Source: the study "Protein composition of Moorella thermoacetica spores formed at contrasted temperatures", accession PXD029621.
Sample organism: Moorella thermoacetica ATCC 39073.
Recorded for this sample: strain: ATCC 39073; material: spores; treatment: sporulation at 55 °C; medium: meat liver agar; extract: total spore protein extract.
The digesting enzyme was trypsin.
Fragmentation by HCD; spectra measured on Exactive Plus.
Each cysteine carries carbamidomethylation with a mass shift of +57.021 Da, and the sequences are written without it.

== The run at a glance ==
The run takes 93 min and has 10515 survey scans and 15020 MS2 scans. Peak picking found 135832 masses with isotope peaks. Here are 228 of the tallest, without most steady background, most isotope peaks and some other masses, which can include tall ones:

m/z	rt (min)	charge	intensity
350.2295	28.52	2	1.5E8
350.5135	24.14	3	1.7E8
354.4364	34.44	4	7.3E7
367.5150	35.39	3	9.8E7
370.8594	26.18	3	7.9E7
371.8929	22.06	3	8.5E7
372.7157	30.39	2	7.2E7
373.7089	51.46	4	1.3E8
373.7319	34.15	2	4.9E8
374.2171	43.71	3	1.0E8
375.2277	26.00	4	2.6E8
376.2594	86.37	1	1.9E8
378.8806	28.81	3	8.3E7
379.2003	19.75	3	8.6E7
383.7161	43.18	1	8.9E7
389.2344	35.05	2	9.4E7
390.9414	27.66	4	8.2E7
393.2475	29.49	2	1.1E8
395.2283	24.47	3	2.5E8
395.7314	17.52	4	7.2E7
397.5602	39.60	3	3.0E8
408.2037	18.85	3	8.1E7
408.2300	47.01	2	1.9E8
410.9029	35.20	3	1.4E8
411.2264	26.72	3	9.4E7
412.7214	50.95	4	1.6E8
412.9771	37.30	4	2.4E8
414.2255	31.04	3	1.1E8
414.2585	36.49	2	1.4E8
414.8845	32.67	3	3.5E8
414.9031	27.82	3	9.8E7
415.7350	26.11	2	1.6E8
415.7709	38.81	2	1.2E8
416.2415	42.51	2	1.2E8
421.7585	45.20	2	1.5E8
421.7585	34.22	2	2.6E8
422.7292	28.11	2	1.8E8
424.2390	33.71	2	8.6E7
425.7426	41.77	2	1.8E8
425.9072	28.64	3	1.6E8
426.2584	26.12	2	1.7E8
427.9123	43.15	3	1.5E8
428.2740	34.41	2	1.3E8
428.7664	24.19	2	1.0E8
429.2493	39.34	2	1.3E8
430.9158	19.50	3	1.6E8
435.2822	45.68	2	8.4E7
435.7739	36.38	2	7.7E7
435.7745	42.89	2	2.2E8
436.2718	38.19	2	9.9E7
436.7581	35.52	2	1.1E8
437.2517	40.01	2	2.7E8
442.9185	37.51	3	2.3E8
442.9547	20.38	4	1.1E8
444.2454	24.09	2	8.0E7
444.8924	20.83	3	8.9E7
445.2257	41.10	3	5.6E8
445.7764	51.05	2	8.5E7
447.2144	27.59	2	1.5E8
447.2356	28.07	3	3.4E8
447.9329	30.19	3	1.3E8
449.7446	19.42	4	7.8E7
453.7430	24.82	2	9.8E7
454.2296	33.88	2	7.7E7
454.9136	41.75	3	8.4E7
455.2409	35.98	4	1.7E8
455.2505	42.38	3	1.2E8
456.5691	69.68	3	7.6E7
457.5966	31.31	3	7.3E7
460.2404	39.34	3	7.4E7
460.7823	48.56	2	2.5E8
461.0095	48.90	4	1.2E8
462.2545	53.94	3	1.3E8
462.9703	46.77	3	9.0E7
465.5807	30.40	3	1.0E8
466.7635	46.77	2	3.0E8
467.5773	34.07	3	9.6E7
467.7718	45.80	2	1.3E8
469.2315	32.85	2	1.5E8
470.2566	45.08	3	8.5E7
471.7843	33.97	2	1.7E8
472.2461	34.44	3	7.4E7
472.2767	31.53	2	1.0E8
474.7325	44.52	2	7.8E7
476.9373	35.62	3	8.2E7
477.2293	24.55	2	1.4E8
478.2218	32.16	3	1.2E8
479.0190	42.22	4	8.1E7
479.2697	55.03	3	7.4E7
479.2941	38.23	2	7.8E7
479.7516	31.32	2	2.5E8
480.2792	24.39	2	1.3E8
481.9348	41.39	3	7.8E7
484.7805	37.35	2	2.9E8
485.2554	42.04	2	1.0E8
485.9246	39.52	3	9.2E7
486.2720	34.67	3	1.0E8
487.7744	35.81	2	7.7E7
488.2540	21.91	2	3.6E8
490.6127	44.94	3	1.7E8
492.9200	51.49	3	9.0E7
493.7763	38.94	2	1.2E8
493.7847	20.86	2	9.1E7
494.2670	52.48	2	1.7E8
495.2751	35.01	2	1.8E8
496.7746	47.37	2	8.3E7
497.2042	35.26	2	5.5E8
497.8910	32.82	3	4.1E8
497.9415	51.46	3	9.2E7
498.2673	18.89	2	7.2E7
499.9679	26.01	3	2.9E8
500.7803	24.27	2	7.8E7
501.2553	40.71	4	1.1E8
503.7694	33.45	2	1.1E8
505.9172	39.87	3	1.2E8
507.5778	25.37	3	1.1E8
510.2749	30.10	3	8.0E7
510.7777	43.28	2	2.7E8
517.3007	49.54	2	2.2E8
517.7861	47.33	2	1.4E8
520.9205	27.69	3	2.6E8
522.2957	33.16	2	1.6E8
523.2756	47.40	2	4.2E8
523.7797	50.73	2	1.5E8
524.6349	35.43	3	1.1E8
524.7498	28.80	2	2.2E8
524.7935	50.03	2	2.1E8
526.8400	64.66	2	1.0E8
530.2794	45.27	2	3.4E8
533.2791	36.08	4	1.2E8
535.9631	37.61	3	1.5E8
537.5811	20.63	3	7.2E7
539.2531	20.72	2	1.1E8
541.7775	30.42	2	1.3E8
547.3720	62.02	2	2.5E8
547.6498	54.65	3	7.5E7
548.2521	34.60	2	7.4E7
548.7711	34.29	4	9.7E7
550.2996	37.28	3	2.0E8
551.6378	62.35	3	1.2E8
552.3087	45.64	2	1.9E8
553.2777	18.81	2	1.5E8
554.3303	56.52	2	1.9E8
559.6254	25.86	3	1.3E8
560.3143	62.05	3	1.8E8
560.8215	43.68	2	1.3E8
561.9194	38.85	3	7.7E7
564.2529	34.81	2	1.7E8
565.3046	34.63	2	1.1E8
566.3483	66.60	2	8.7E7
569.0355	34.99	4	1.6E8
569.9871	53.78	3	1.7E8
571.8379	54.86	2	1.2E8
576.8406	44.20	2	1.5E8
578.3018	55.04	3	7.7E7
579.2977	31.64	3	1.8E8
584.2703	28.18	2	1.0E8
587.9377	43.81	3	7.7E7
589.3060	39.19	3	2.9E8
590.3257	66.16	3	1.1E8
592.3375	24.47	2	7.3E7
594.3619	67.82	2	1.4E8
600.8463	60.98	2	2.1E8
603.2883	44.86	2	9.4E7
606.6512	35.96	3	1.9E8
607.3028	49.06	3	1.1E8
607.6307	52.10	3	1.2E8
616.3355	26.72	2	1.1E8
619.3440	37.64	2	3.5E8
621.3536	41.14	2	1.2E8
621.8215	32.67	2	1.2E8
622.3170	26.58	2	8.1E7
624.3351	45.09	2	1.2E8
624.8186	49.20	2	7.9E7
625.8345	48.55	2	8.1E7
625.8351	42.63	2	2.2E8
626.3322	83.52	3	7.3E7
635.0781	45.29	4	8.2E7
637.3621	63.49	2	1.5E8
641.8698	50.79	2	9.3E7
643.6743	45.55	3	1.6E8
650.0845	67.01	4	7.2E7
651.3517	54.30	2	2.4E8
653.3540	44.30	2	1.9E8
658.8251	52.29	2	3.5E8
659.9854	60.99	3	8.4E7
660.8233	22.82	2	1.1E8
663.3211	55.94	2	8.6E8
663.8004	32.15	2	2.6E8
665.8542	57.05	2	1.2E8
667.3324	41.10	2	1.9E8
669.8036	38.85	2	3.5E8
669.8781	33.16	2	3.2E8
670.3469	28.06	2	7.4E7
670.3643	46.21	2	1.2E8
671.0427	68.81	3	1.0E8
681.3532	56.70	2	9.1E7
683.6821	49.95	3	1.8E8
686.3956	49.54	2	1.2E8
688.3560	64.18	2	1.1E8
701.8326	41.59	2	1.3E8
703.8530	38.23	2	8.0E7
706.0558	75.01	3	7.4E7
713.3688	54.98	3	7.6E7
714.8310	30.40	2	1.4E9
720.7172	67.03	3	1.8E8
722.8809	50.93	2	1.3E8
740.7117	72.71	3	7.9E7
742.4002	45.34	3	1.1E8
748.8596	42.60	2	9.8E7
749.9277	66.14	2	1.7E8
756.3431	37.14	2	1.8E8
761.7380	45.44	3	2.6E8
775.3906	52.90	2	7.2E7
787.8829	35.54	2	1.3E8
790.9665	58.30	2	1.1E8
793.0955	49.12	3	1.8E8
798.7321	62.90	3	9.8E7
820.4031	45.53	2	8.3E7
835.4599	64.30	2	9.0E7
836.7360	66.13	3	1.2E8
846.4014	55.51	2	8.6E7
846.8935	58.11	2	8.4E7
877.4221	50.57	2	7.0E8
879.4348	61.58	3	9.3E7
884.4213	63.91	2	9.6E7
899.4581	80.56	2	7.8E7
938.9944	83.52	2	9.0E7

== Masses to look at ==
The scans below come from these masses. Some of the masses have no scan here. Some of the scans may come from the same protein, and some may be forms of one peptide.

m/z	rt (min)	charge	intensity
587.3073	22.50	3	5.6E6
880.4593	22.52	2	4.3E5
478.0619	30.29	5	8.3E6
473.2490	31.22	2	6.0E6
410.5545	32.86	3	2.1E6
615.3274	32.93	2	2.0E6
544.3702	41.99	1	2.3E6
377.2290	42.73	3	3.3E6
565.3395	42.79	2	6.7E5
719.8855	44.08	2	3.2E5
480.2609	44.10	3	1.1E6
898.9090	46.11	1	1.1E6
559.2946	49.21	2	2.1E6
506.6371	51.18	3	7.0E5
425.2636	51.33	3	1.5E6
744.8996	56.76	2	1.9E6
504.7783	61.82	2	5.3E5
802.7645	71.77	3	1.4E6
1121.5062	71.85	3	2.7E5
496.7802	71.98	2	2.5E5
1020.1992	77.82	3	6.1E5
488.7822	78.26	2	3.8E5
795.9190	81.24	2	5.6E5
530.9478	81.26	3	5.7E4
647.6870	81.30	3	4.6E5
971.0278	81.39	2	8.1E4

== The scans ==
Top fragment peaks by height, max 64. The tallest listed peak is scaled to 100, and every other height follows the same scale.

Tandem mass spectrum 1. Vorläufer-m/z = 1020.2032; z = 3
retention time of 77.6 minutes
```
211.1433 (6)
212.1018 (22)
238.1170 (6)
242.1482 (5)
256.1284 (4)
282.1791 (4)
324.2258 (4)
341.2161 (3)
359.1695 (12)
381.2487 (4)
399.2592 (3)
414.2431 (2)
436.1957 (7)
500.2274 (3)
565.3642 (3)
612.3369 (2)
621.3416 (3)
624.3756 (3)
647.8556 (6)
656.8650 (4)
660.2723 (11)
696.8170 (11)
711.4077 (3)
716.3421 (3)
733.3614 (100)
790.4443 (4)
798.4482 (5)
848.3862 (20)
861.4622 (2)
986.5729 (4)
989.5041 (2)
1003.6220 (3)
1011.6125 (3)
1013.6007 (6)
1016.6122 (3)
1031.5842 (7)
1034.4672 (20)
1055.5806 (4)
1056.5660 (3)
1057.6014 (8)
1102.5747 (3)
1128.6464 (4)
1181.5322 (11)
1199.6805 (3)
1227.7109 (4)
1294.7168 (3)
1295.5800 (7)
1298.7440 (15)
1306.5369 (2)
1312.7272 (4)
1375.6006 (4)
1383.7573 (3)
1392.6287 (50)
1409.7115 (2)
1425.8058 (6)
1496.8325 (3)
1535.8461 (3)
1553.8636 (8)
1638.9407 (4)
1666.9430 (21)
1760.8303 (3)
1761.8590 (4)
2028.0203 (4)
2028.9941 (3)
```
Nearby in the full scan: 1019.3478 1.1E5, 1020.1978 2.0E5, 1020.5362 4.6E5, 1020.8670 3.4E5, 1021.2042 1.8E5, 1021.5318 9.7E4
Peptide call: VAAPILLESHPVAPSALPNFWDPSITCR, very high, 99%
Source protein: NADH:flavin oxidoreductase/NADH oxidase (Moth_2056, Q2RGT7)
Ion assignments: 436.1957: y3 +TCR | 733.3614: y6 +PSI | 848.3862: y7 +D | 1034.4672: y8 +W | 1181.5322: y9 +F | 1295.5800: y10 +N | 1392.6287: y11 +P | 696.8170: y11 2+ | 1760.8303: y15 | 242.1482: b3 +VAA | 565.3642: b6 +PIL | 1031.5842: b10 | 1128.6464: b11 +P | 1227.7109: b12 +V | 1298.7440: b13 +A | 1553.8636: b16 +PSA | 1666.9430: b17 +L | 716.3421: y6-NH3 | 1375.6006: y11-NH3 | 1535.8461: b16-H2O | 1638.9407: a17 | 211.1433: int. PI | 212.1018: int. PN | 238.1170: int. APS-H2O | 256.1284: int. APS | 282.1791: int. API | 324.2258: int. PIL | 359.1695: int. PNF | 660.2723: int. PNFWD
Probably co-isolated: VVTVVPNLFYEEQYCYGSLSSPLPAAR (3+), giving 399.2592: b4 | 414.2431: y4 | 624.3756: y6 | 711.4077: y7 | 798.4482: y8 | 1055.5806: y11

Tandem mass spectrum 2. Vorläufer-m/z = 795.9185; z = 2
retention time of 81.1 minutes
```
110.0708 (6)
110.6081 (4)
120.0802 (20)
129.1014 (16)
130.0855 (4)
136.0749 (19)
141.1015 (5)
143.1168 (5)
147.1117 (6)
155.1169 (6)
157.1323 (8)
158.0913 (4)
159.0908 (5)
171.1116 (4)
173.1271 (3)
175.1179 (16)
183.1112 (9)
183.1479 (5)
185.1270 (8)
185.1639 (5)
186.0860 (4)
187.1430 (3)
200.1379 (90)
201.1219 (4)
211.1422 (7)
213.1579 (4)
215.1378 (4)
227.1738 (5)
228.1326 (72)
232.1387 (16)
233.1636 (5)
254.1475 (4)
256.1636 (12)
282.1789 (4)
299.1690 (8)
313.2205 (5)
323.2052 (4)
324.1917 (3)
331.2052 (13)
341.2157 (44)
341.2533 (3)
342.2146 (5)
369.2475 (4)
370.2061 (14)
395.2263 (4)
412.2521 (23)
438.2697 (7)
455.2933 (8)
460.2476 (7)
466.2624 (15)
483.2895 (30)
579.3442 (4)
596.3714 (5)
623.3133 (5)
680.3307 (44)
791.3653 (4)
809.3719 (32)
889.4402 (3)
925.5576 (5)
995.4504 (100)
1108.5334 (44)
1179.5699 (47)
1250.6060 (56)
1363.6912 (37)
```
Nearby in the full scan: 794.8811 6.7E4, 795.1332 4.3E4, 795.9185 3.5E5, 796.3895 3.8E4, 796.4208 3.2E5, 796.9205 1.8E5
Peptide call: NILAAIWEGYEVGR, very high, 99%
Source protein: NADH:flavin oxidoreductase/NADH oxidase (Moth_2056, Q2RGT7)
Ion assignments: 175.1179: y1 +R | 232.1387: y2 +G | 331.2052: y3 +V | 460.2476: y4 +E | 623.3133: y5 +Y | 680.3307: y6 +G | 809.3719: y7 +E | 995.4504: y8 +W | 1108.5334: y9 +I | 1179.5699: y10 +A | 1250.6060: y11 +A | 1363.6912: y12 +L | 228.1326: b2 +NI | 341.2157: b3 +L | 412.2521: b4 +A | 483.2895: b5 +A | 596.3714: b6 +I | 158.0913: y1-NH3 | 791.3653: y7-H2O | 323.2052: b3-H2O | 324.1917: b3-NH3 | 395.2263: b4-NH3 | 466.2624: b5-NH3 | 579.3442: b6-NH3 | 200.1379: a2 | 313.2205: a3 | 455.2933: a5 | 157.1323: int. LA-CO | 185.1270: int. LA | 227.1738: int. IL | 256.1636: int. LAA | 369.2475: int. ILAA | 136.0749: imm Y | 159.0908: imm W

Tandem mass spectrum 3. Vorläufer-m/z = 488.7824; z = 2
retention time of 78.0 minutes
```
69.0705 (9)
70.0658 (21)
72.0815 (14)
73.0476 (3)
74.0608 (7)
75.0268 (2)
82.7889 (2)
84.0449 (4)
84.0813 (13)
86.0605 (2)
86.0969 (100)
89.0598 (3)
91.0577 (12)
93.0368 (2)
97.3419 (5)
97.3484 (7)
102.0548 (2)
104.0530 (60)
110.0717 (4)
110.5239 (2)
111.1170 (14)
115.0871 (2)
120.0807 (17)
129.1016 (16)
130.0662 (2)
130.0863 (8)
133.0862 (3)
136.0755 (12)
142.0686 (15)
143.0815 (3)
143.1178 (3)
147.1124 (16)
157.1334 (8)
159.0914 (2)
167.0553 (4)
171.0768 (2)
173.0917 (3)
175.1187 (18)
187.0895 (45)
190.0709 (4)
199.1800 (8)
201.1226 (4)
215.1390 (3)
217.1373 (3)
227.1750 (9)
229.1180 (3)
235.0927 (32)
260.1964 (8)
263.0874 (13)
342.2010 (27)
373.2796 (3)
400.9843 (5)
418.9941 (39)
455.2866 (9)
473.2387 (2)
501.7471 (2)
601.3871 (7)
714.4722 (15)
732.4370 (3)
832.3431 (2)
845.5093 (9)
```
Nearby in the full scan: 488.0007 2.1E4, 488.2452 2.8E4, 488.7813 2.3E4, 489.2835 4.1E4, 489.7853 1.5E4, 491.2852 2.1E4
Peptide call: MMLLDLLK, very high, 99%
Source protein: NADH:flavin oxidoreductase/NADH oxidase (Moth_2056, Q2RGT7)
Ion assignments: 147.1124: y1 +K | 260.1964: y2 +L | 373.2796: y3 +L | 601.3871: y5 +LD | 714.4722: y6 +L | 845.5093: y7 +M | 263.0874: b2 +MM | 129.1016: y1-H2O | 130.0863: y1-NH3 | 235.0927: a2 | 342.2010: int. LLD | 455.2866: int. LLDL | 473.2387: int. MLLD | 84.0813: imm K-NH3 | 86.0969: imm L/I | 104.0530: imm M

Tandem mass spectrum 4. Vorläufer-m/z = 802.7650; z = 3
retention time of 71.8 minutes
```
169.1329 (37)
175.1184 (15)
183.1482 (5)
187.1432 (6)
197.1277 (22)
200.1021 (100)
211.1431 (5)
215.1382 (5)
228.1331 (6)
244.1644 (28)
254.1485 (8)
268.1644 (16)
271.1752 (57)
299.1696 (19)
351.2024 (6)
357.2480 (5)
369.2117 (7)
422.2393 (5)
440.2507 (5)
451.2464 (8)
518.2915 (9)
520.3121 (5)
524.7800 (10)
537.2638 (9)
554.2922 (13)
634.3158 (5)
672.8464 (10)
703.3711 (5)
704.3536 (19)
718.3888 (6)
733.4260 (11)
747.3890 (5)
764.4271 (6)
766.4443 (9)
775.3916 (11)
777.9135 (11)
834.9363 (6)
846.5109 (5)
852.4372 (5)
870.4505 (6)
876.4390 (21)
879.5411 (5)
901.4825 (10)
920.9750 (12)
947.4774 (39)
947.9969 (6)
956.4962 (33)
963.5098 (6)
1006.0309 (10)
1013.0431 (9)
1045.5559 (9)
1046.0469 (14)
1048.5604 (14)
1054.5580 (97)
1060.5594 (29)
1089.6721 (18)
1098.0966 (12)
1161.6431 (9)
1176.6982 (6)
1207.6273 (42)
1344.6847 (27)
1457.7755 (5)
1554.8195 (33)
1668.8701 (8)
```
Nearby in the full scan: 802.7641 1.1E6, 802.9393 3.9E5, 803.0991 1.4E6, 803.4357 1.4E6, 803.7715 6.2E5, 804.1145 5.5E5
Peptide call: AGAVPVATANPLHFIATAGELTER, very high, 99%
Source protein: NADH:flavin oxidoreductase/NADH oxidase (Moth_2056, Q2RGT7)
Ion assignments: 175.1184: y1 +R | 518.2915: y4 +LTE | 704.3536: y6 +GE | 775.3916: y7 +A | 876.4390: y8 +T | 947.4774: y9 +A | 1060.5594: y10 +I | 1207.6273: y11 +F | 1344.6847: y12 +H | 672.8464: y12 2+ | 1457.7755: y13 +L | 1554.8195: y14 +P | 777.9135: y14 2+ | 1668.8701: y15 +N | 834.9363: y15 2+ | 870.4505: y16 2+ +A | 920.9750: y17 2+ +T | 956.4962: y18 2+ +A | 1006.0309: y19 2+ +V | 1054.5580: y20 2+ +P | 200.1021: b3 +AGA | 299.1696: b4 +V | 1046.0469: y20-NH3 2+ | 1045.5559: b12-NH3 | 271.1752: a4 | 169.1329: int. VP-CO | 183.1482: int. PL-CO | 187.1432: int. LT-CO | 197.1277: int. VP | 211.1431: int. PL | 215.1382: int. LT | 228.1331: int. GAV | 268.1644: int. AVP | 369.2117: int. PVAT | 440.2507: int. PVATA | 554.2922: int. PVATAN
Probably co-isolated: AAGNDSPIIFVYIPK (2+), giving 244.1644: y2 | 357.2480: y3 | 520.3121: y4 | 766.4443: y6 | 1089.6721: y9 | 1176.6982: y10

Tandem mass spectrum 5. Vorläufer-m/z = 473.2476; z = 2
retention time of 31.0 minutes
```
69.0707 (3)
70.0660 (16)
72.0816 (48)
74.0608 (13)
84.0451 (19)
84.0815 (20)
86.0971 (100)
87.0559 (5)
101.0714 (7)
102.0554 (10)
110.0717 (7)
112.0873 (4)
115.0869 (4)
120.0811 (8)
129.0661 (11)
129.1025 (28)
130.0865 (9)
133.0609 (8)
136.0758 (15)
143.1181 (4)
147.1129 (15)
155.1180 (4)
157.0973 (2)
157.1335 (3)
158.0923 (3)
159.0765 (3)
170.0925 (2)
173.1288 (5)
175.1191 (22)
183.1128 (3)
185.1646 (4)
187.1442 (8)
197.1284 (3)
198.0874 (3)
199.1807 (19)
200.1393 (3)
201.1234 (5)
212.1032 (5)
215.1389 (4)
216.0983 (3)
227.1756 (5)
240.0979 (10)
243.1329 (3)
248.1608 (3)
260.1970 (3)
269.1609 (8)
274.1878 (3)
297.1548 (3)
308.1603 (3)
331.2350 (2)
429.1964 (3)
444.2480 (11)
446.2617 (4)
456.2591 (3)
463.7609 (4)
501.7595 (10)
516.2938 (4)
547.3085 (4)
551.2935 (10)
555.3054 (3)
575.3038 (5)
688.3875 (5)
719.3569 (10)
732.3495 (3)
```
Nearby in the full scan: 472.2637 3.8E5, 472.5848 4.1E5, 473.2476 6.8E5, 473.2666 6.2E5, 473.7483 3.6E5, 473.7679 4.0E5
Peptide call: EQLEDAIK, very high, 99%
Source protein: Elongation factor P (efp, Q2RI92)
Ion assignments: 147.1129: y1 +K | 260.1970: y2 +I | 331.2350: y3 +A | 446.2617: y4 +D | 575.3038: y5 +E | 688.3875: y6 +L | 129.1025: y1-H2O | 130.0865: y1-NH3 | 240.0979: b2-H2O | 102.0554: a1 | 429.1964: int. LEDA | 84.0451: imm E-H2O | 84.0815: imm K-NH3 | 86.0971: imm L/I | 101.0714: imm Q

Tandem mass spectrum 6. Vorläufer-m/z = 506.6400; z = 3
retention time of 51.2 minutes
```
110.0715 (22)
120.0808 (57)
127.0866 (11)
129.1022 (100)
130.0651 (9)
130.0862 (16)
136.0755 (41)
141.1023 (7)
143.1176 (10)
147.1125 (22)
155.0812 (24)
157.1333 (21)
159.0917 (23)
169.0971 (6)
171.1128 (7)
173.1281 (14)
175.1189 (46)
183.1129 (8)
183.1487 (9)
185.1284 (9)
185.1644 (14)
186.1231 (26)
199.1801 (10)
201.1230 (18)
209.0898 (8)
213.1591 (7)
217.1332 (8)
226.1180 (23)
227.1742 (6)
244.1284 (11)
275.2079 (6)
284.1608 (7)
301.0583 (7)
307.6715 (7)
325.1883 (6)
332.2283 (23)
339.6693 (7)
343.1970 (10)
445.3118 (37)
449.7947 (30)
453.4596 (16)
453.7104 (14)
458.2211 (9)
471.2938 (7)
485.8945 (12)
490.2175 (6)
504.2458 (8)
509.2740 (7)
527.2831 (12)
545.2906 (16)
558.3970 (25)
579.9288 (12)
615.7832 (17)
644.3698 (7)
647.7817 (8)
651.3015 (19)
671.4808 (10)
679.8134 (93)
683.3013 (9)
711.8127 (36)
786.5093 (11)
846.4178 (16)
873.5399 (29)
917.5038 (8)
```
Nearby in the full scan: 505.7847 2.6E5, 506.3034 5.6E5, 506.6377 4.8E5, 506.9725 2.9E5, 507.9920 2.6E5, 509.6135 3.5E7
Peptide call: DKVTTVSDLLLGKK selected as M+1, high, 90%
Source protein: NADH:flavin oxidoreductase/NADH oxidase (Moth_2056, Q2RGT7)
Ion assignments: 147.1125: y1 +K | 275.2079: y2 +K | 332.2283: y3 +G | 445.3118: y4 +L | 558.3970: y5 +L | 671.4808: y6 +L | 786.5093: y7 +D | 873.5399: y8 +S | 244.1284: b2 +DK | 343.1970: b3 +V | 545.2906: b5 +TT | 846.4178: b8 +VSD | 129.1022: y1-H2O | 130.0862: y1-NH3 | 226.1180: b2-H2O | 325.1883: b3-H2O | 527.2831: b5-H2O

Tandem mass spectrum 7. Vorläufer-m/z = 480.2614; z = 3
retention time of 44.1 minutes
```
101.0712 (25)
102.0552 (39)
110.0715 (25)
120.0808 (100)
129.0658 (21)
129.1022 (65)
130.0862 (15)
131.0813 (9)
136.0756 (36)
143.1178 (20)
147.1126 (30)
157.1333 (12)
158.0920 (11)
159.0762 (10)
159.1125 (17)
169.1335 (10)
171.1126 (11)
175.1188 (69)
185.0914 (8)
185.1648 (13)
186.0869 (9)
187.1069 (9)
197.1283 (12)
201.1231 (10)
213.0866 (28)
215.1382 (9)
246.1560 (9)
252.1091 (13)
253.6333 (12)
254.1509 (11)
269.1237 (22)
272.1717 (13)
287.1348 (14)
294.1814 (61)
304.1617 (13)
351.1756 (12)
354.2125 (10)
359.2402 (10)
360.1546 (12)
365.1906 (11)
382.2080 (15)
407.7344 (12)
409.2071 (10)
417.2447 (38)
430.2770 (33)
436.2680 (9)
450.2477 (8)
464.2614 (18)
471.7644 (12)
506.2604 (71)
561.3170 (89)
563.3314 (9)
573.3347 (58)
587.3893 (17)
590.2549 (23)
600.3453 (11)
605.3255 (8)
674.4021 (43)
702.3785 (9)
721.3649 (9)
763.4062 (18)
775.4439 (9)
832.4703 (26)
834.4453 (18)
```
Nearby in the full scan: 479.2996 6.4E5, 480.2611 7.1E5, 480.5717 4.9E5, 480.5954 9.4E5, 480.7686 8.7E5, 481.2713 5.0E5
Peptide call: LGGHVVEAAVPDFK, very high, 99%
Source protein: NADH:flavin oxidoreductase/NADH oxidase (Moth_2056, Q2RGT7)
Ion assignments: 147.1126: y1 +K | 294.1814: y2 +F | 409.2071: y3 +D | 506.2604: y4 +P | 253.6333: y4 2+ | 605.3255: y5 +V | 171.1126: b2 +LG | 365.1906: b4 +GH | 464.2614: b5 +V | 563.3314: b6 +V | 763.4062: b8 +EA | 382.2080: b8 2+ | 834.4453: b9 +A | 129.1022: y1-H2O | 130.0862: y1-NH3 | 143.1178: a2 | 436.2680: a5 | 252.1091: int. GGH | 351.1756: int. GGHV | 360.1546: int. PDF | 102.0552: imm E | 110.0715: imm H | 120.0808: imm F

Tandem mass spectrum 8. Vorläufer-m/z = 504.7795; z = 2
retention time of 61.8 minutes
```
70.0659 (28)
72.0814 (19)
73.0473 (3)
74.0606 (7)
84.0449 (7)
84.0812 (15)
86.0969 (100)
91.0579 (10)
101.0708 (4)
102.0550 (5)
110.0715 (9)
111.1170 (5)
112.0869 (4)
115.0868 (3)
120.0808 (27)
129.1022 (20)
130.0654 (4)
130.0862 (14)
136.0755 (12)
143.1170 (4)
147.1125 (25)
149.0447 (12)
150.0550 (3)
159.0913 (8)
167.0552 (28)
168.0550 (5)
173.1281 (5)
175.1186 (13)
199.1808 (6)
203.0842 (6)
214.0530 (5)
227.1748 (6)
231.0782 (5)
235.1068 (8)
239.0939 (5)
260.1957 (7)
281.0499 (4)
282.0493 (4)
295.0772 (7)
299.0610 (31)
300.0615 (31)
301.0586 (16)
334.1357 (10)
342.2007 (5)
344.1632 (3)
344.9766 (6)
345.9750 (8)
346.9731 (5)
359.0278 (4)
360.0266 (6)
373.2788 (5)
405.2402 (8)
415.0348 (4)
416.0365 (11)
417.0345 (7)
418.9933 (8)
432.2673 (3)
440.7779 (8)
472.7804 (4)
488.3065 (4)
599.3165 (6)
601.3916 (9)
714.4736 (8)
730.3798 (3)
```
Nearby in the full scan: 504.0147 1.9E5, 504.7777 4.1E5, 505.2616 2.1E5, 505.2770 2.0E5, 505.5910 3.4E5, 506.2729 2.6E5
Relative to scan 3, the neutral mass is about 31.99 Da heavier. The peaks in common include that scan's y1, y2, y3, y5 and y6. Shifted by that mass: that scan's b2 to 295.0772.
Peptide call: M(ox)M(ox)LLDLLK, very high, 99%
Source protein: NADH:flavin oxidoreductase/NADH oxidase (Moth_2056, Q2RGT7)
Ion assignments: 147.1125: y1 +K | 260.1957: y2 +L | 373.2788: y3 +L | 488.3065: y4 +D | 601.3916: y5 +L | 714.4736: y6 +L | 295.0772: b2 +M(ox)M(ox) | 129.1022: y1-H2O | 130.0862: y1-NH3 | 231.0782: b2-CH4SO | 344.1632: b3-CH4SO | 342.2007: int. LLD | 84.0812: imm K-NH3 | 86.0969: imm L/I

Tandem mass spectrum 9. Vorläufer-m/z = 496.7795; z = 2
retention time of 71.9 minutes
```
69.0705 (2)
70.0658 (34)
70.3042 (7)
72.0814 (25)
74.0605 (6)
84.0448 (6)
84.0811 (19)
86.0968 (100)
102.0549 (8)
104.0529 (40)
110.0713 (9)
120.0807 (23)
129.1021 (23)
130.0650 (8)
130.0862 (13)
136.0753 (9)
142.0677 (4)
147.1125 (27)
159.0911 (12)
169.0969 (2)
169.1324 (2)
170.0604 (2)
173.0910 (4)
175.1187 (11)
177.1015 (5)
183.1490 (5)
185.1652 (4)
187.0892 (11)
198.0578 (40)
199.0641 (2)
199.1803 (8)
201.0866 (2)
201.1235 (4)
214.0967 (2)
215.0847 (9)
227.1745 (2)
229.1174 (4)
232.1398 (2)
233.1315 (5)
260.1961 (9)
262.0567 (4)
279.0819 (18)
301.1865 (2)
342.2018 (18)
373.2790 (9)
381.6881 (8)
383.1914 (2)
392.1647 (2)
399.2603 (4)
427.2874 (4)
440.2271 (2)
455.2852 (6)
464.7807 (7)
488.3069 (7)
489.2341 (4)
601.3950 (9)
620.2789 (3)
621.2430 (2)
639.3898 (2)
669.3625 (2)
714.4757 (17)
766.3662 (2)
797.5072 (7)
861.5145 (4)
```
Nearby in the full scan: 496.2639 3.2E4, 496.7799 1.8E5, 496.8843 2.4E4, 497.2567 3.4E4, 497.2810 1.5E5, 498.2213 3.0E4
Relative to scan 8, the neutral mass is about 16.00 Da lighter. Shared peaks include that scan's y1, y2, y3, y4, y5 and y6. Moved by the same mass: scan 8's b2 to 279.0819.
Peptide call: MM(ox)LLDLLK, high, 95%; alternatively M(ox)MLLDLLK, very low, 5%
The site of the modification is ambiguous.
Source protein: NADH:flavin oxidoreductase/NADH oxidase (Moth_2056, Q2RGT7)
Ion assignments (best match): 147.1125: y1 +K | 260.1961: y2 +L | 373.2790: y3 +L | 488.3069: y4 +D | 601.3950: y5 +L | 714.4757: y6 +L | 861.5145: y7 +M(ox) | 279.0819: b2 +MM(ox) | 392.1647: b3 +L | 620.2789: b5 +LD | 129.1021: y1-H2O | 130.0862: y1-NH3 | 797.5072: y7-CH4SO | 215.0847: b2-CH4SO | 669.3625: b6-CH4SO | 464.7807: prec-CH4SO 2+ | 342.2018: int. LLD | 455.2852: int. LLDL | 489.2341: int. M(ox)LLD | 84.0811: imm K-NH3 | 86.0968: imm L/I | 104.0529: imm M

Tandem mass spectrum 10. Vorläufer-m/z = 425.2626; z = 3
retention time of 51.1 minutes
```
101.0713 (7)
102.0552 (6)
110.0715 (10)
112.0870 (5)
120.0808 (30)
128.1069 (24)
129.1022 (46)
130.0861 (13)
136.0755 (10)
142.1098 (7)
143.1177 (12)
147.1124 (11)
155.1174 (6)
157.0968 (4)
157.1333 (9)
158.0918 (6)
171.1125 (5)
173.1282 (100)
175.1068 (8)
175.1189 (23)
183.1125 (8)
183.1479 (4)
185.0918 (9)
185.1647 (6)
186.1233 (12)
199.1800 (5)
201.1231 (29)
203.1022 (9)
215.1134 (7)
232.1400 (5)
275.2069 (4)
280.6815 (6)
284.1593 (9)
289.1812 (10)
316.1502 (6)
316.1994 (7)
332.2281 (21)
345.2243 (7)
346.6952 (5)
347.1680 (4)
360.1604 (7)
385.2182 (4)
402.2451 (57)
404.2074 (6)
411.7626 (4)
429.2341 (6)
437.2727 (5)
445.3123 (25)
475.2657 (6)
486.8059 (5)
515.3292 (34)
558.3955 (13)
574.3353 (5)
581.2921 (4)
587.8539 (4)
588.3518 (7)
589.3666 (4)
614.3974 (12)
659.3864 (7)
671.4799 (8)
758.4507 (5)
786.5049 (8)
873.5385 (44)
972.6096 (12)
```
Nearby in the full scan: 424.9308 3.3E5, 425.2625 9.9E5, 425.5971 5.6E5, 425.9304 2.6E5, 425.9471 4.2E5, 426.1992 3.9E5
Peptide call: VTTVSDLLLGKK, very high, 99%
Source protein: NADH:flavin oxidoreductase/NADH oxidase (Moth_2056, Q2RGT7)
Ion assignments: 147.1124: y1 +K | 275.2069: y2 +K | 332.2281: y3 +G | 445.3123: y4 +L | 558.3955: y5 +L | 671.4799: y6 +L | 786.5049: y7 +D | 873.5385: y8 +S | 437.2727: y8 2+ | 972.6096: y9 +V | 486.8059: y9 2+ | 587.8539: y11 2+ +TT | 201.1231: b2 +VT | 129.1022: y1-H2O | 130.0861: y1-NH3 | 183.1125: b2-H2O | 284.1593: b3-H2O | 173.1282: a2 | 316.1502: int. SDL | 429.2341: int. SDLL

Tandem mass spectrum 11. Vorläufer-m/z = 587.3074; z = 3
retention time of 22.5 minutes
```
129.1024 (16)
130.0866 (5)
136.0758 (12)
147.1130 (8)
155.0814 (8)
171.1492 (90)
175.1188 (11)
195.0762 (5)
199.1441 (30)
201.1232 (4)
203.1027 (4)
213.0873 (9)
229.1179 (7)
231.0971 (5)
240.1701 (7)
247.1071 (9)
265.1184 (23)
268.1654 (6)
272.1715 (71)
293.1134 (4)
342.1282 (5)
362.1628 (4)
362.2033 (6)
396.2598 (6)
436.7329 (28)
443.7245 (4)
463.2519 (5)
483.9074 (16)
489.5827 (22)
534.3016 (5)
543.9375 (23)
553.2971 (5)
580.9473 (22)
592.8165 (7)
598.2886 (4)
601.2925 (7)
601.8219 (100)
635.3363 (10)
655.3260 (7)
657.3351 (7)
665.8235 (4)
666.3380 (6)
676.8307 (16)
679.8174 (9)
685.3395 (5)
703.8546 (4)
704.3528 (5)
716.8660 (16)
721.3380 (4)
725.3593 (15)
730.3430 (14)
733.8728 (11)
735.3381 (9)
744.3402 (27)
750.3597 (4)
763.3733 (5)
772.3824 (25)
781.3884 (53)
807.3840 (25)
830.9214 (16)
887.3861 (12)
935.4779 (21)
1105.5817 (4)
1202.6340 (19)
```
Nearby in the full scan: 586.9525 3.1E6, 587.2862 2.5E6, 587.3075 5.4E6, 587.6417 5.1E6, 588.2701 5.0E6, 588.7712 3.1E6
Peptide call: VVETEPGIKGDTATGGTK, very high, 99%
Source protein: Elongation factor P (efp, Q2RI92)
Ion assignments: 147.1130: y1 +K | 362.2033: y4 +GGT | 463.2519: y5 +T | 635.3363: y7 +TA | 750.3597: y8 +D | 807.3840: y9 +G | 935.4779: y10 +K | 1105.5817: y12 +GI | 553.2971: y12 2+ | 1202.6340: y13 +P | 601.8219: y13 2+ | 666.3380: y14 2+ +E | 716.8660: y15 2+ +T | 781.3884: y16 2+ +E | 830.9214: y17 2+ +V | 199.1441: b2 +VV | 655.3260: b6 | 129.1024: y1-H2O | 130.0866: y1-NH3 | 592.8165: y13-H2O 2+ | 657.3351: y14-H2O 2+ | 772.3824: y16-H2O 2+ | 171.1492: a2 | 155.0814: int. PG | 201.1232: int. VE-CO | 203.1027: int. ET-CO | 213.0873: int. ET-H2O | 229.1179: int. VE | 231.0971: int. ET | 268.1654: int. PGI | 396.2598: int. PGIK

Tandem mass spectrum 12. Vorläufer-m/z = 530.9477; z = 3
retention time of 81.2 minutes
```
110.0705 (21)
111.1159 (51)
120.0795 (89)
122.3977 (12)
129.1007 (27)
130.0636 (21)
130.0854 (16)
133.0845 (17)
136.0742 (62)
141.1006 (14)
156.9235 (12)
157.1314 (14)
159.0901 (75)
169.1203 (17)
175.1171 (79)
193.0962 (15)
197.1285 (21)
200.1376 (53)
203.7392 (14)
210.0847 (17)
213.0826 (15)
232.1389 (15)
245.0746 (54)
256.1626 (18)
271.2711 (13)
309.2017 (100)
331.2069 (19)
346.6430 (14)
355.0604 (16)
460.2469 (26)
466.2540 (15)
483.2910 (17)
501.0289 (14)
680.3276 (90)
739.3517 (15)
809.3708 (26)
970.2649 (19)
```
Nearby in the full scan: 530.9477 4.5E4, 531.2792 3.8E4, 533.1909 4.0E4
Same neutral mass as scan 2, in a different charge state and at about the same time. The peaks in common include scan 2's b5, y1, y2, y3, y4, y6 and y7.
Peptide call: NILAAIWEGYEVGR, very high, 99%
Source protein: NADH:flavin oxidoreductase/NADH oxidase (Moth_2056, Q2RGT7)
Ion assignments: 175.1171: y1 +R | 232.1389: y2 +G | 331.2069: y3 +V | 460.2469: y4 +E | 680.3276: y6 +GY | 809.3708: y7 +E | 483.2910: b5 | 466.2540: b5-NH3 | 200.1376: a2 | 256.1626: int. LAA | 136.0742: imm Y | 159.0901: imm W

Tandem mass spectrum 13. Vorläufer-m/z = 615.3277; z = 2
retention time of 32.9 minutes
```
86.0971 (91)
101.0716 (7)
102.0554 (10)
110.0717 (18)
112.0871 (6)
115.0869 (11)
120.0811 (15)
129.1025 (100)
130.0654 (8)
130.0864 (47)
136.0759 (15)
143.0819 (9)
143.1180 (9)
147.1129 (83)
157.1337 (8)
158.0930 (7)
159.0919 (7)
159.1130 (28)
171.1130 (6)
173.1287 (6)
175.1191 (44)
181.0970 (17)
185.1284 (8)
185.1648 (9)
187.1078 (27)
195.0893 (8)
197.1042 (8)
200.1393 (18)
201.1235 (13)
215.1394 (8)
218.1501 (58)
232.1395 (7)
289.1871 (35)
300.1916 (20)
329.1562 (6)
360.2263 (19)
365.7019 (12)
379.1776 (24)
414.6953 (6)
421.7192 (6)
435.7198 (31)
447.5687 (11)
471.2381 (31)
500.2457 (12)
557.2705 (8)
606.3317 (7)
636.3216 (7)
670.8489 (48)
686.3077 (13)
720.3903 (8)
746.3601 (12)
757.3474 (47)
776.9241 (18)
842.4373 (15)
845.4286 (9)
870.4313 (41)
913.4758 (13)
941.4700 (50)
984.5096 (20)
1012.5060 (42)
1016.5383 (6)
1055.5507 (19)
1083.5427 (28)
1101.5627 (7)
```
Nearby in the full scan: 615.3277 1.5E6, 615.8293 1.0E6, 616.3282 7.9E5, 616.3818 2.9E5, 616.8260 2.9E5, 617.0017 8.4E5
Peptide call: GRDVEEALAAAK, very high, 99%
Source protein: NADH:flavin oxidoreductase/NADH oxidase (Moth_2056, Q2RGT7)
Ion assignments: 147.1129: y1 +K | 218.1501: y2 +A | 289.1871: y3 +A | 360.2263: y4 +A | 329.1562: b3 +GRD | 557.2705: b5 +VE | 686.3077: b6 +E | 757.3474: b7 +A | 379.1776: b7 2+ | 870.4313: b8 +L | 435.7198: b8 2+ | 941.4700: b9 +A | 471.2381: b9 2+ | 1012.5060: b10 +A | 1083.5427: b11 +A | 129.1025: y1-H2O | 130.0864: y1-NH3 | 200.1393: y2-H2O | 201.1235: y2-NH3 | 197.1042: b2-NH3 | 842.4373: a8 | 913.4758: a9 | 984.5096: a10 | 1055.5507: a11 | 115.0869: int. AA-CO | 143.0819: int. AA | 157.1337: int. AL-CO | 185.1284: int. AL | 500.2457: int. RDVE | 86.0971: imm L/I | 102.0554: imm E | 112.0871: imm R-NH3

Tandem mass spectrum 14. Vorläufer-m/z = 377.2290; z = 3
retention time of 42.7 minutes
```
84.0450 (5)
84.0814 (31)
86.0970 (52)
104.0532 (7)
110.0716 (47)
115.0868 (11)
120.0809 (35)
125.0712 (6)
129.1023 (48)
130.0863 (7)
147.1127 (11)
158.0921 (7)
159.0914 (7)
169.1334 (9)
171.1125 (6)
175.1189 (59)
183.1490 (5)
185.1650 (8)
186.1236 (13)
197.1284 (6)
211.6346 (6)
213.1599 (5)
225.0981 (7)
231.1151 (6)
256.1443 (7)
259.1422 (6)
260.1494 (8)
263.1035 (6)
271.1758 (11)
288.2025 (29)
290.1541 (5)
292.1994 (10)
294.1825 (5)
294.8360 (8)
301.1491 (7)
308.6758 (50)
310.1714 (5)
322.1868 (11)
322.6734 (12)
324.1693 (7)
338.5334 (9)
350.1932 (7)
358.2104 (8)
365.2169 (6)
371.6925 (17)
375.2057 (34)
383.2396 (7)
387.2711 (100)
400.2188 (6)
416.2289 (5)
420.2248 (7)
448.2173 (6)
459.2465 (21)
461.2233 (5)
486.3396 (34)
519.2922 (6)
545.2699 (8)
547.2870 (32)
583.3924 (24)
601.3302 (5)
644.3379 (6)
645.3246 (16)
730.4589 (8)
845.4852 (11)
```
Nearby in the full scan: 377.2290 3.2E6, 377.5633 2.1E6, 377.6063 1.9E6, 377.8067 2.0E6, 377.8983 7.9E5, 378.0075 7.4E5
Peptide call: VGKDFPVVLR, very high, 99%
Source protein: NADH:flavin oxidoreductase/NADH oxidase (Moth_2056, Q2RGT7)
Ion assignments: 175.1189: y1 +R | 288.2025: y2 +L | 387.2711: y3 +V | 486.3396: y4 +V | 583.3924: y5 +P | 292.1994: y5 2+ | 730.4589: y6 +F | 845.4852: y7 +D | 400.2188: b4 | 547.2870: b5 +F | 644.3379: b6 +P | 322.6734: b6 2+ | 158.0921: y1-NH3 | 271.1758: y2-NH3 | 129.1023: a2 | 519.2922: a5 | 169.1334: int. PV-CO | 185.1650: int. VL-CO | 186.1236: int. GK | 197.1284: int. PV | 213.1599: int. VL | 263.1035: int. DF | 301.1491: int. GKD | 448.2173: int. GKDF | 84.0814: imm K-NH3 | 86.0970: imm L/I | 120.0809: imm F

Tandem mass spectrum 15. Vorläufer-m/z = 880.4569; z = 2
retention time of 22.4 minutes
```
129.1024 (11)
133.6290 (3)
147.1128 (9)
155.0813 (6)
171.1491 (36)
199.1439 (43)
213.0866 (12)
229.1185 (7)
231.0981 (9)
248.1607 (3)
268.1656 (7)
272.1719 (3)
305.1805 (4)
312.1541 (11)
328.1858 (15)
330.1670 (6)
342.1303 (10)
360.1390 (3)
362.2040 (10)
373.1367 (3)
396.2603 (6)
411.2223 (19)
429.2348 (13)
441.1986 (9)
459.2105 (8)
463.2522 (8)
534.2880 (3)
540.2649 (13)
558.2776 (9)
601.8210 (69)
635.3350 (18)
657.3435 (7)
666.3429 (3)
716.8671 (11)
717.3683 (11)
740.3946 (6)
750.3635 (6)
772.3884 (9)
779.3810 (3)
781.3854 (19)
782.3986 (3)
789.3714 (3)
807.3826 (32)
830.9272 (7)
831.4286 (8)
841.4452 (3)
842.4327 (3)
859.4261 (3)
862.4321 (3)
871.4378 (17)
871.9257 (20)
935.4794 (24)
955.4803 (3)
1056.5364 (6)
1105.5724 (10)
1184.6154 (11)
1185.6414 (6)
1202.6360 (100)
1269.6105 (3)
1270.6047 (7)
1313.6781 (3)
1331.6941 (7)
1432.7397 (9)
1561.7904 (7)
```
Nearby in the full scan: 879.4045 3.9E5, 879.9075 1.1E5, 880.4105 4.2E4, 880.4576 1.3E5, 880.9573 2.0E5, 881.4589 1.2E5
Same neutral mass as scan 11, in a different charge state and at about the same time. The peaks in common include scan 11's y10, y12, y13, y13 2+, y14 2+, y15 2+, y16 2+ and y17 2+.
Peptide call: VVETEPGIKGDTATGGTK, very high, 99%
Source protein: Elongation factor P (efp, Q2RI92)
Ion assignments: 147.1128: y1 +K | 248.1607: y2 +T | 305.1805: y3 +G | 362.2040: y4 +G | 463.2522: y5 +T | 534.2880: y6 +A | 635.3350: y7 +T | 750.3635: y8 +D | 807.3826: y9 +G | 935.4794: y10 +K | 1105.5724: y12 +GI | 1202.6360: y13 +P | 601.8210: y13 2+ | 1331.6941: y14 +E | 666.3429: y14 2+ | 1432.7397: y15 +T | 716.8671: y15 2+ | 781.3854: y16 2+ +E | 830.9272: y17 2+ +V | 199.1439: b2 +VV | 328.1858: b3 +E | 429.2348: b4 +T | 558.2776: b5 +E | 129.1024: y1-H2O | 789.3714: y9-H2O | 1184.6154: y13-H2O | 1313.6781: y14-H2O | 657.3435: y14-H2O 2+ | 772.3884: y16-H2O 2+ | 411.2223: b4-H2O | 540.2649: b5-H2O | 171.1491: a2 | 155.0813: int. PG | 213.0866: int. ET-H2O | 229.1185: int. VE | 231.0981: int. ET | 268.1656: int. PGI | 312.1541: int. VET-H2O | 330.1670: int. VET | 342.1303: int. ETE-H2O | 360.1390: int. ETE | 396.2603: int. PGIK | 459.2105: int. VETE | 717.3683: y15 2+ iso1 | 831.4286: y17 2+ iso1

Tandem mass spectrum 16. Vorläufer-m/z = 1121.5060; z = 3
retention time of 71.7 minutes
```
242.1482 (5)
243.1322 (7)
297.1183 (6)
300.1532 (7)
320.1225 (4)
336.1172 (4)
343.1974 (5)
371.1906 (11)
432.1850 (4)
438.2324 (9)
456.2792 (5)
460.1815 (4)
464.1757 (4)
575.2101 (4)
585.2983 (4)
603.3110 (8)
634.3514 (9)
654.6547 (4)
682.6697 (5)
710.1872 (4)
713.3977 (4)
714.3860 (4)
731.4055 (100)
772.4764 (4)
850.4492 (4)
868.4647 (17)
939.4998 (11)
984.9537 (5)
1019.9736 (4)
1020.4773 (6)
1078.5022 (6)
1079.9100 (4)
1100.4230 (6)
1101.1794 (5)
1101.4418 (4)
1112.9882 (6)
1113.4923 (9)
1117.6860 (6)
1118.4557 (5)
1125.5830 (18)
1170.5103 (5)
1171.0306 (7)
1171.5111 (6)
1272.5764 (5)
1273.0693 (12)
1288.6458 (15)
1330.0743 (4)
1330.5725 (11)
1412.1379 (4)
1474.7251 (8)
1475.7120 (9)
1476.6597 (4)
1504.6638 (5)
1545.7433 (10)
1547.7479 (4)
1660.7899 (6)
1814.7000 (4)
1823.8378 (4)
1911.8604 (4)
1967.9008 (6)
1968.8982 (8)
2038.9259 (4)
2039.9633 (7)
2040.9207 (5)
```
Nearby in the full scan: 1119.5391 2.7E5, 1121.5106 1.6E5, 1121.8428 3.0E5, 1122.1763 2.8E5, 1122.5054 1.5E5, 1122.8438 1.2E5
Peptide call: ILEGAGYDGFDADAGSYDAWYWAHPPVYQK, very high, 99%
Source protein: NADH:flavin oxidoreductase/NADH oxidase (Moth_2056, Q2RGT7)
Ion assignments: 438.2324: y3 +YQK | 634.3514: y5 +PV | 731.4055: y6 +P | 868.4647: y7 +H | 939.4998: y8 +A | 1125.5830: y9 +W | 1288.6458: y10 +Y | 1474.7251: y11 +W | 1545.7433: y12 +A | 1660.7899: y13 +D | 1823.8378: y14 +Y | 1967.9008: y16 +GS | 2038.9259: y17 +A | 1019.9736: y17 2+ | 1112.9882: y19 2+ +AD | 1170.5103: y20 2+ +D | 1272.5764: y22 2+ +GF | 1330.0743: y23 2+ +D | 714.3860: y6-NH3 | 243.1322: int. LE | 300.1532: int. LEG | 320.1225: int. DGF | 336.1172: int. GYD | 371.1906: int. LEGA | 585.2983: int. PPVYQ | 1020.4773: y17 2+ iso1 | 1113.4923: y19 2+ iso1 | 1273.0693: y22 2+ iso1 | 1330.5725: y23 2+ iso1 | 1968.8982: y16 iso1

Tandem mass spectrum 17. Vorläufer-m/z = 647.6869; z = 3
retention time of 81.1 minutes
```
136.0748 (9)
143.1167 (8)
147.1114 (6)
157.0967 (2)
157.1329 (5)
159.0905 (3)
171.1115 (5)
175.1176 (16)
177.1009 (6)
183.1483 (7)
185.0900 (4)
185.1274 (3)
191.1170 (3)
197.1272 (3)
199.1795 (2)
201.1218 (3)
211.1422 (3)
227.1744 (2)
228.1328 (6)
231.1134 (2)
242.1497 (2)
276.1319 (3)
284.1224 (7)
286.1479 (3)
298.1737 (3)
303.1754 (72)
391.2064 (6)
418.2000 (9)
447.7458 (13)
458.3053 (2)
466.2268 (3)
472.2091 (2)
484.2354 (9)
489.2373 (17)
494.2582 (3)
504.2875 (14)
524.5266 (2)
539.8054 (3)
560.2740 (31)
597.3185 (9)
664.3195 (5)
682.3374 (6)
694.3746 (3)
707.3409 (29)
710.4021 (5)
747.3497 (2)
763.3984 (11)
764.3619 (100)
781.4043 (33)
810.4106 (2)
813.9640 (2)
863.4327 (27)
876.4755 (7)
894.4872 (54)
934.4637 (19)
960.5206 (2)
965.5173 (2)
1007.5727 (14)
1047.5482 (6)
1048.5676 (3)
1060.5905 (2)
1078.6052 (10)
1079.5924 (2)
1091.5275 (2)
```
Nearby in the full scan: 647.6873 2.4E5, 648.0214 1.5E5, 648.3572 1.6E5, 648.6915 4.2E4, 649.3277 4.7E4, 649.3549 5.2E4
Peptide call: SPLPADTVILAVGFAADQR, very high, 99%
Source protein: NADH:flavin oxidoreductase/NADH oxidase (Moth_2056, Q2RGT7)
Ion assignments: 175.1176: y1 +R | 303.1754: y2 +Q | 418.2000: y3 +D | 489.2373: y4 +A | 560.2740: y5 +A | 707.3409: y6 +F | 764.3619: y7 +G | 863.4327: y8 +V | 934.4637: y9 +A | 1047.5482: y10 +L | 185.0900: b2 +SP | 298.1737: b3 +L | 682.3374: b7 | 781.4043: b8 +V | 894.4872: b9 +I | 1007.5727: b10 +L | 1078.6052: b11 +A | 286.1479: y2-NH3 | 472.2091: y4-NH3 | 664.3195: b7-H2O | 763.3984: b8-H2O | 876.4755: b9-H2O | 1060.5905: b11-H2O | 157.0967: a2 | 143.1167: int. AV-CO | 157.1329: int. LA-CO | 171.1115: int. AV | 183.1483: int. PL-CO | 185.1274: int. LA | 199.1795: int. IL-CO | 201.1218: int. TV | 211.1422: int. PL | 227.1744: int. IL | 228.1328: int. AVG | 276.1319: int. GFA | 284.1224: int. PAD | 484.2354: int. PADTV | 494.2582: int. PLPAD | 597.3185: int. PADTVI

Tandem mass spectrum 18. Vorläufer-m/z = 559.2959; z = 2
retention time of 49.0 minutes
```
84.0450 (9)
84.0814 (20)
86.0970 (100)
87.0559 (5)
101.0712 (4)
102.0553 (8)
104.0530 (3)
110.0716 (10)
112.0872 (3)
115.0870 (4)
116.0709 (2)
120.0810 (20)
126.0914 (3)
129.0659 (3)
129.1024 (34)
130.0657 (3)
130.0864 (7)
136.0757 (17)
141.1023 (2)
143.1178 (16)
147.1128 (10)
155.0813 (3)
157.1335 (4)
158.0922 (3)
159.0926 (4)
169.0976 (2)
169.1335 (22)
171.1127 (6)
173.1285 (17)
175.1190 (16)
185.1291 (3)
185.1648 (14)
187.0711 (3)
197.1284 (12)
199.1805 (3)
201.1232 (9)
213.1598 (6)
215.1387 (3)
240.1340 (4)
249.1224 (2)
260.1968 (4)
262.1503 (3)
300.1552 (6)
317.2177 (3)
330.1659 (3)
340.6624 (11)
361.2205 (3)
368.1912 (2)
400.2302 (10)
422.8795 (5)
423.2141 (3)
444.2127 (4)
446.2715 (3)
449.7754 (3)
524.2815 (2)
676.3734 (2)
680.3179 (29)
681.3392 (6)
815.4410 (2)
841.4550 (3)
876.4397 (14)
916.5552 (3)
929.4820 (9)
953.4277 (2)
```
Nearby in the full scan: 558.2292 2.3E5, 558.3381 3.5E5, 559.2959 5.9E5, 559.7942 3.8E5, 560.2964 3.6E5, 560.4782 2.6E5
Peptide call: AGIPVPYMNR, low, 40%
Source protein: NADH:flavin oxidoreductase/NADH oxidase (Moth_2056, Q2RGT7), if the peptide is right
Ion assignments: 175.1190: y1 +R | 680.3179: y5 | 340.6624: y5 2+ | 876.4397: y7 +PV | 129.0659: b2 +AG | 158.0922: y1-NH3 | 101.0712: a2 | 86.0970: imm L/I | 87.0559: imm N | 104.0530: imm M | 112.0872: imm R-NH3 | 136.0757: imm Y

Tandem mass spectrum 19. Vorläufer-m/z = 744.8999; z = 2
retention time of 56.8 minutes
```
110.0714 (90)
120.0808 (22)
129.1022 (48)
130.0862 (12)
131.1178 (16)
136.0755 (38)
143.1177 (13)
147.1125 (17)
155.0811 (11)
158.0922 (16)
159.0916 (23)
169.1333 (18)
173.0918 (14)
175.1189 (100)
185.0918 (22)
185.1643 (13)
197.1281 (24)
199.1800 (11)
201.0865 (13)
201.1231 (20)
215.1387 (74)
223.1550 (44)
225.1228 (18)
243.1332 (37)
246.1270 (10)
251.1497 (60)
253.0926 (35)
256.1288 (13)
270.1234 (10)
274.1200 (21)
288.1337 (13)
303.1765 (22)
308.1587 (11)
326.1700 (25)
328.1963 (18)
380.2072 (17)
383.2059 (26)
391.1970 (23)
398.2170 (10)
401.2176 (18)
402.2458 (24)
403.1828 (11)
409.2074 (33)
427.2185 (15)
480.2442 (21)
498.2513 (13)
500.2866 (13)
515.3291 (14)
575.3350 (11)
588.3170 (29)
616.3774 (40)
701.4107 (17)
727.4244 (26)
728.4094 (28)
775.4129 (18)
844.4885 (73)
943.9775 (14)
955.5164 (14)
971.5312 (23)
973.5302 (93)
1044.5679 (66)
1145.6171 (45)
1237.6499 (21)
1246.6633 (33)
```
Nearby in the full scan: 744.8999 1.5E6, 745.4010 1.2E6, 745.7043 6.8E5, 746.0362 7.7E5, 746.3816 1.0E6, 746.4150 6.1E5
Peptide call: ELTTAEVETLVQR, very high, 99%
Source protein: NADH:flavin oxidoreductase/NADH oxidase (Moth_2056, Q2RGT7)
Ion assignments: 175.1189: y1 +R | 303.1765: y2 +Q | 402.2458: y3 +V | 515.3291: y4 +L | 616.3774: y5 +T | 844.4885: y7 +VE | 973.5302: y8 +E | 1044.5679: y9 +A | 1145.6171: y10 +T | 1246.6633: y11 +T | 243.1332: b2 +EL | 158.0922: y1-NH3 | 955.5164: y8-H2O | 225.1228: b2-H2O | 326.1700: b3-H2O | 427.2185: b4-H2O | 498.2513: b5-H2O | 215.1387: a2 | 155.0811: int. TA-H2O | 173.0918: int. TA | 201.0865: int. AE | 403.1828: int. TTAE

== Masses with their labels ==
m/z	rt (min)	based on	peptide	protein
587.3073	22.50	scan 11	VVETEPGIKGDTATGGTK	efp
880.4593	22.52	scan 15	VVETEPGIKGDTATGGTK	efp
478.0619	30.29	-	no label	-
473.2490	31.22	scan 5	EQLEDAIK	efp
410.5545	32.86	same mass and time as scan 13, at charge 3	GRDVEEALAAAK	NADH:flavin oxidoreductase/NADH oxidase (Q2RGT7)
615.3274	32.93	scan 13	GRDVEEALAAAK	NADH:flavin oxidoreductase/NADH oxidase (Q2RGT7)
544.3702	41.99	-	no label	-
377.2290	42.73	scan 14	VGKDFPVVLR	NADH:flavin oxidoreductase/NADH oxidase (Q2RGT7)
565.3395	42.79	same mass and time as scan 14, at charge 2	VGKDFPVVLR	NADH:flavin oxidoreductase/NADH oxidase (Q2RGT7)
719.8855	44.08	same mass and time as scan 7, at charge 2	LGGHVVEAAVPDFK	NADH:flavin oxidoreductase/NADH oxidase (Q2RGT7)
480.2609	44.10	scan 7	LGGHVVEAAVPDFK	NADH:flavin oxidoreductase/NADH oxidase (Q2RGT7)
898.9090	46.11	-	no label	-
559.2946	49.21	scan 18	AGIPVPYMNR (only a guess)	NADH:flavin oxidoreductase/NADH oxidase (Q2RGT7), if the peptide is right
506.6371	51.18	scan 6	DKVTTVSDLLLGKK selected as M+1	NADH:flavin oxidoreductase/NADH oxidase (Q2RGT7)
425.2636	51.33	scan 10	VTTVSDLLLGKK	NADH:flavin oxidoreductase/NADH oxidase (Q2RGT7)
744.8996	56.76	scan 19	ELTTAEVETLVQR	NADH:flavin oxidoreductase/NADH oxidase (Q2RGT7)
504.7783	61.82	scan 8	M(ox)M(ox)LLDLLK	NADH:flavin oxidoreductase/NADH oxidase (Q2RGT7)
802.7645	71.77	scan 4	AGAVPVATANPLHFIATAGELTER	NADH:flavin oxidoreductase/NADH oxidase (Q2RGT7)
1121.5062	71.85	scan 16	ILEGAGYDGFDADAGSYDAWYWAHPPVYQK	NADH:flavin oxidoreductase/NADH oxidase (Q2RGT7)
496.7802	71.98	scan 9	MM(ox)LLDLLK (site uncertain)	NADH:flavin oxidoreductase/NADH oxidase (Q2RGT7)
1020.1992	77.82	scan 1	VAAPILLESHPVAPSALPNFWDPSITCR	NADH:flavin oxidoreductase/NADH oxidase (Q2RGT7)
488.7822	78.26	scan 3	MMLLDLLK	NADH:flavin oxidoreductase/NADH oxidase (Q2RGT7)
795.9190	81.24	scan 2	NILAAIWEGYEVGR	NADH:flavin oxidoreductase/NADH oxidase (Q2RGT7)
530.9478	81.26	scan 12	NILAAIWEGYEVGR	NADH:flavin oxidoreductase/NADH oxidase (Q2RGT7)
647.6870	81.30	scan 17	SPLPADTVILAVGFAADQR	NADH:flavin oxidoreductase/NADH oxidase (Q2RGT7)
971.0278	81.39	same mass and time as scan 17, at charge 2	SPLPADTVILAVGFAADQR	NADH:flavin oxidoreductase/NADH oxidase (Q2RGT7)

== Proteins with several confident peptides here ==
- Scans 1, 2, 3, 4, 6, 7, 8, 9, 10, 12, 13, 14, 16, 17 and 19: 12 peptides of NADH:flavin oxidoreductase/NADH oxidase (Moth_2056, Q2RGT7). These scans cover residues 75-98, 117-157, 221-230, 254-295, 439-452, 511-524, 575-582, 612-630 and 653-666 of its 668 residues. Scan 18 may belong here too.
- Scans 5, 11 and 15: 2 peptides of Elongation factor P (efp, Q2RI92). These scans cover residues 96-103 and 133-150 of its 185 residues.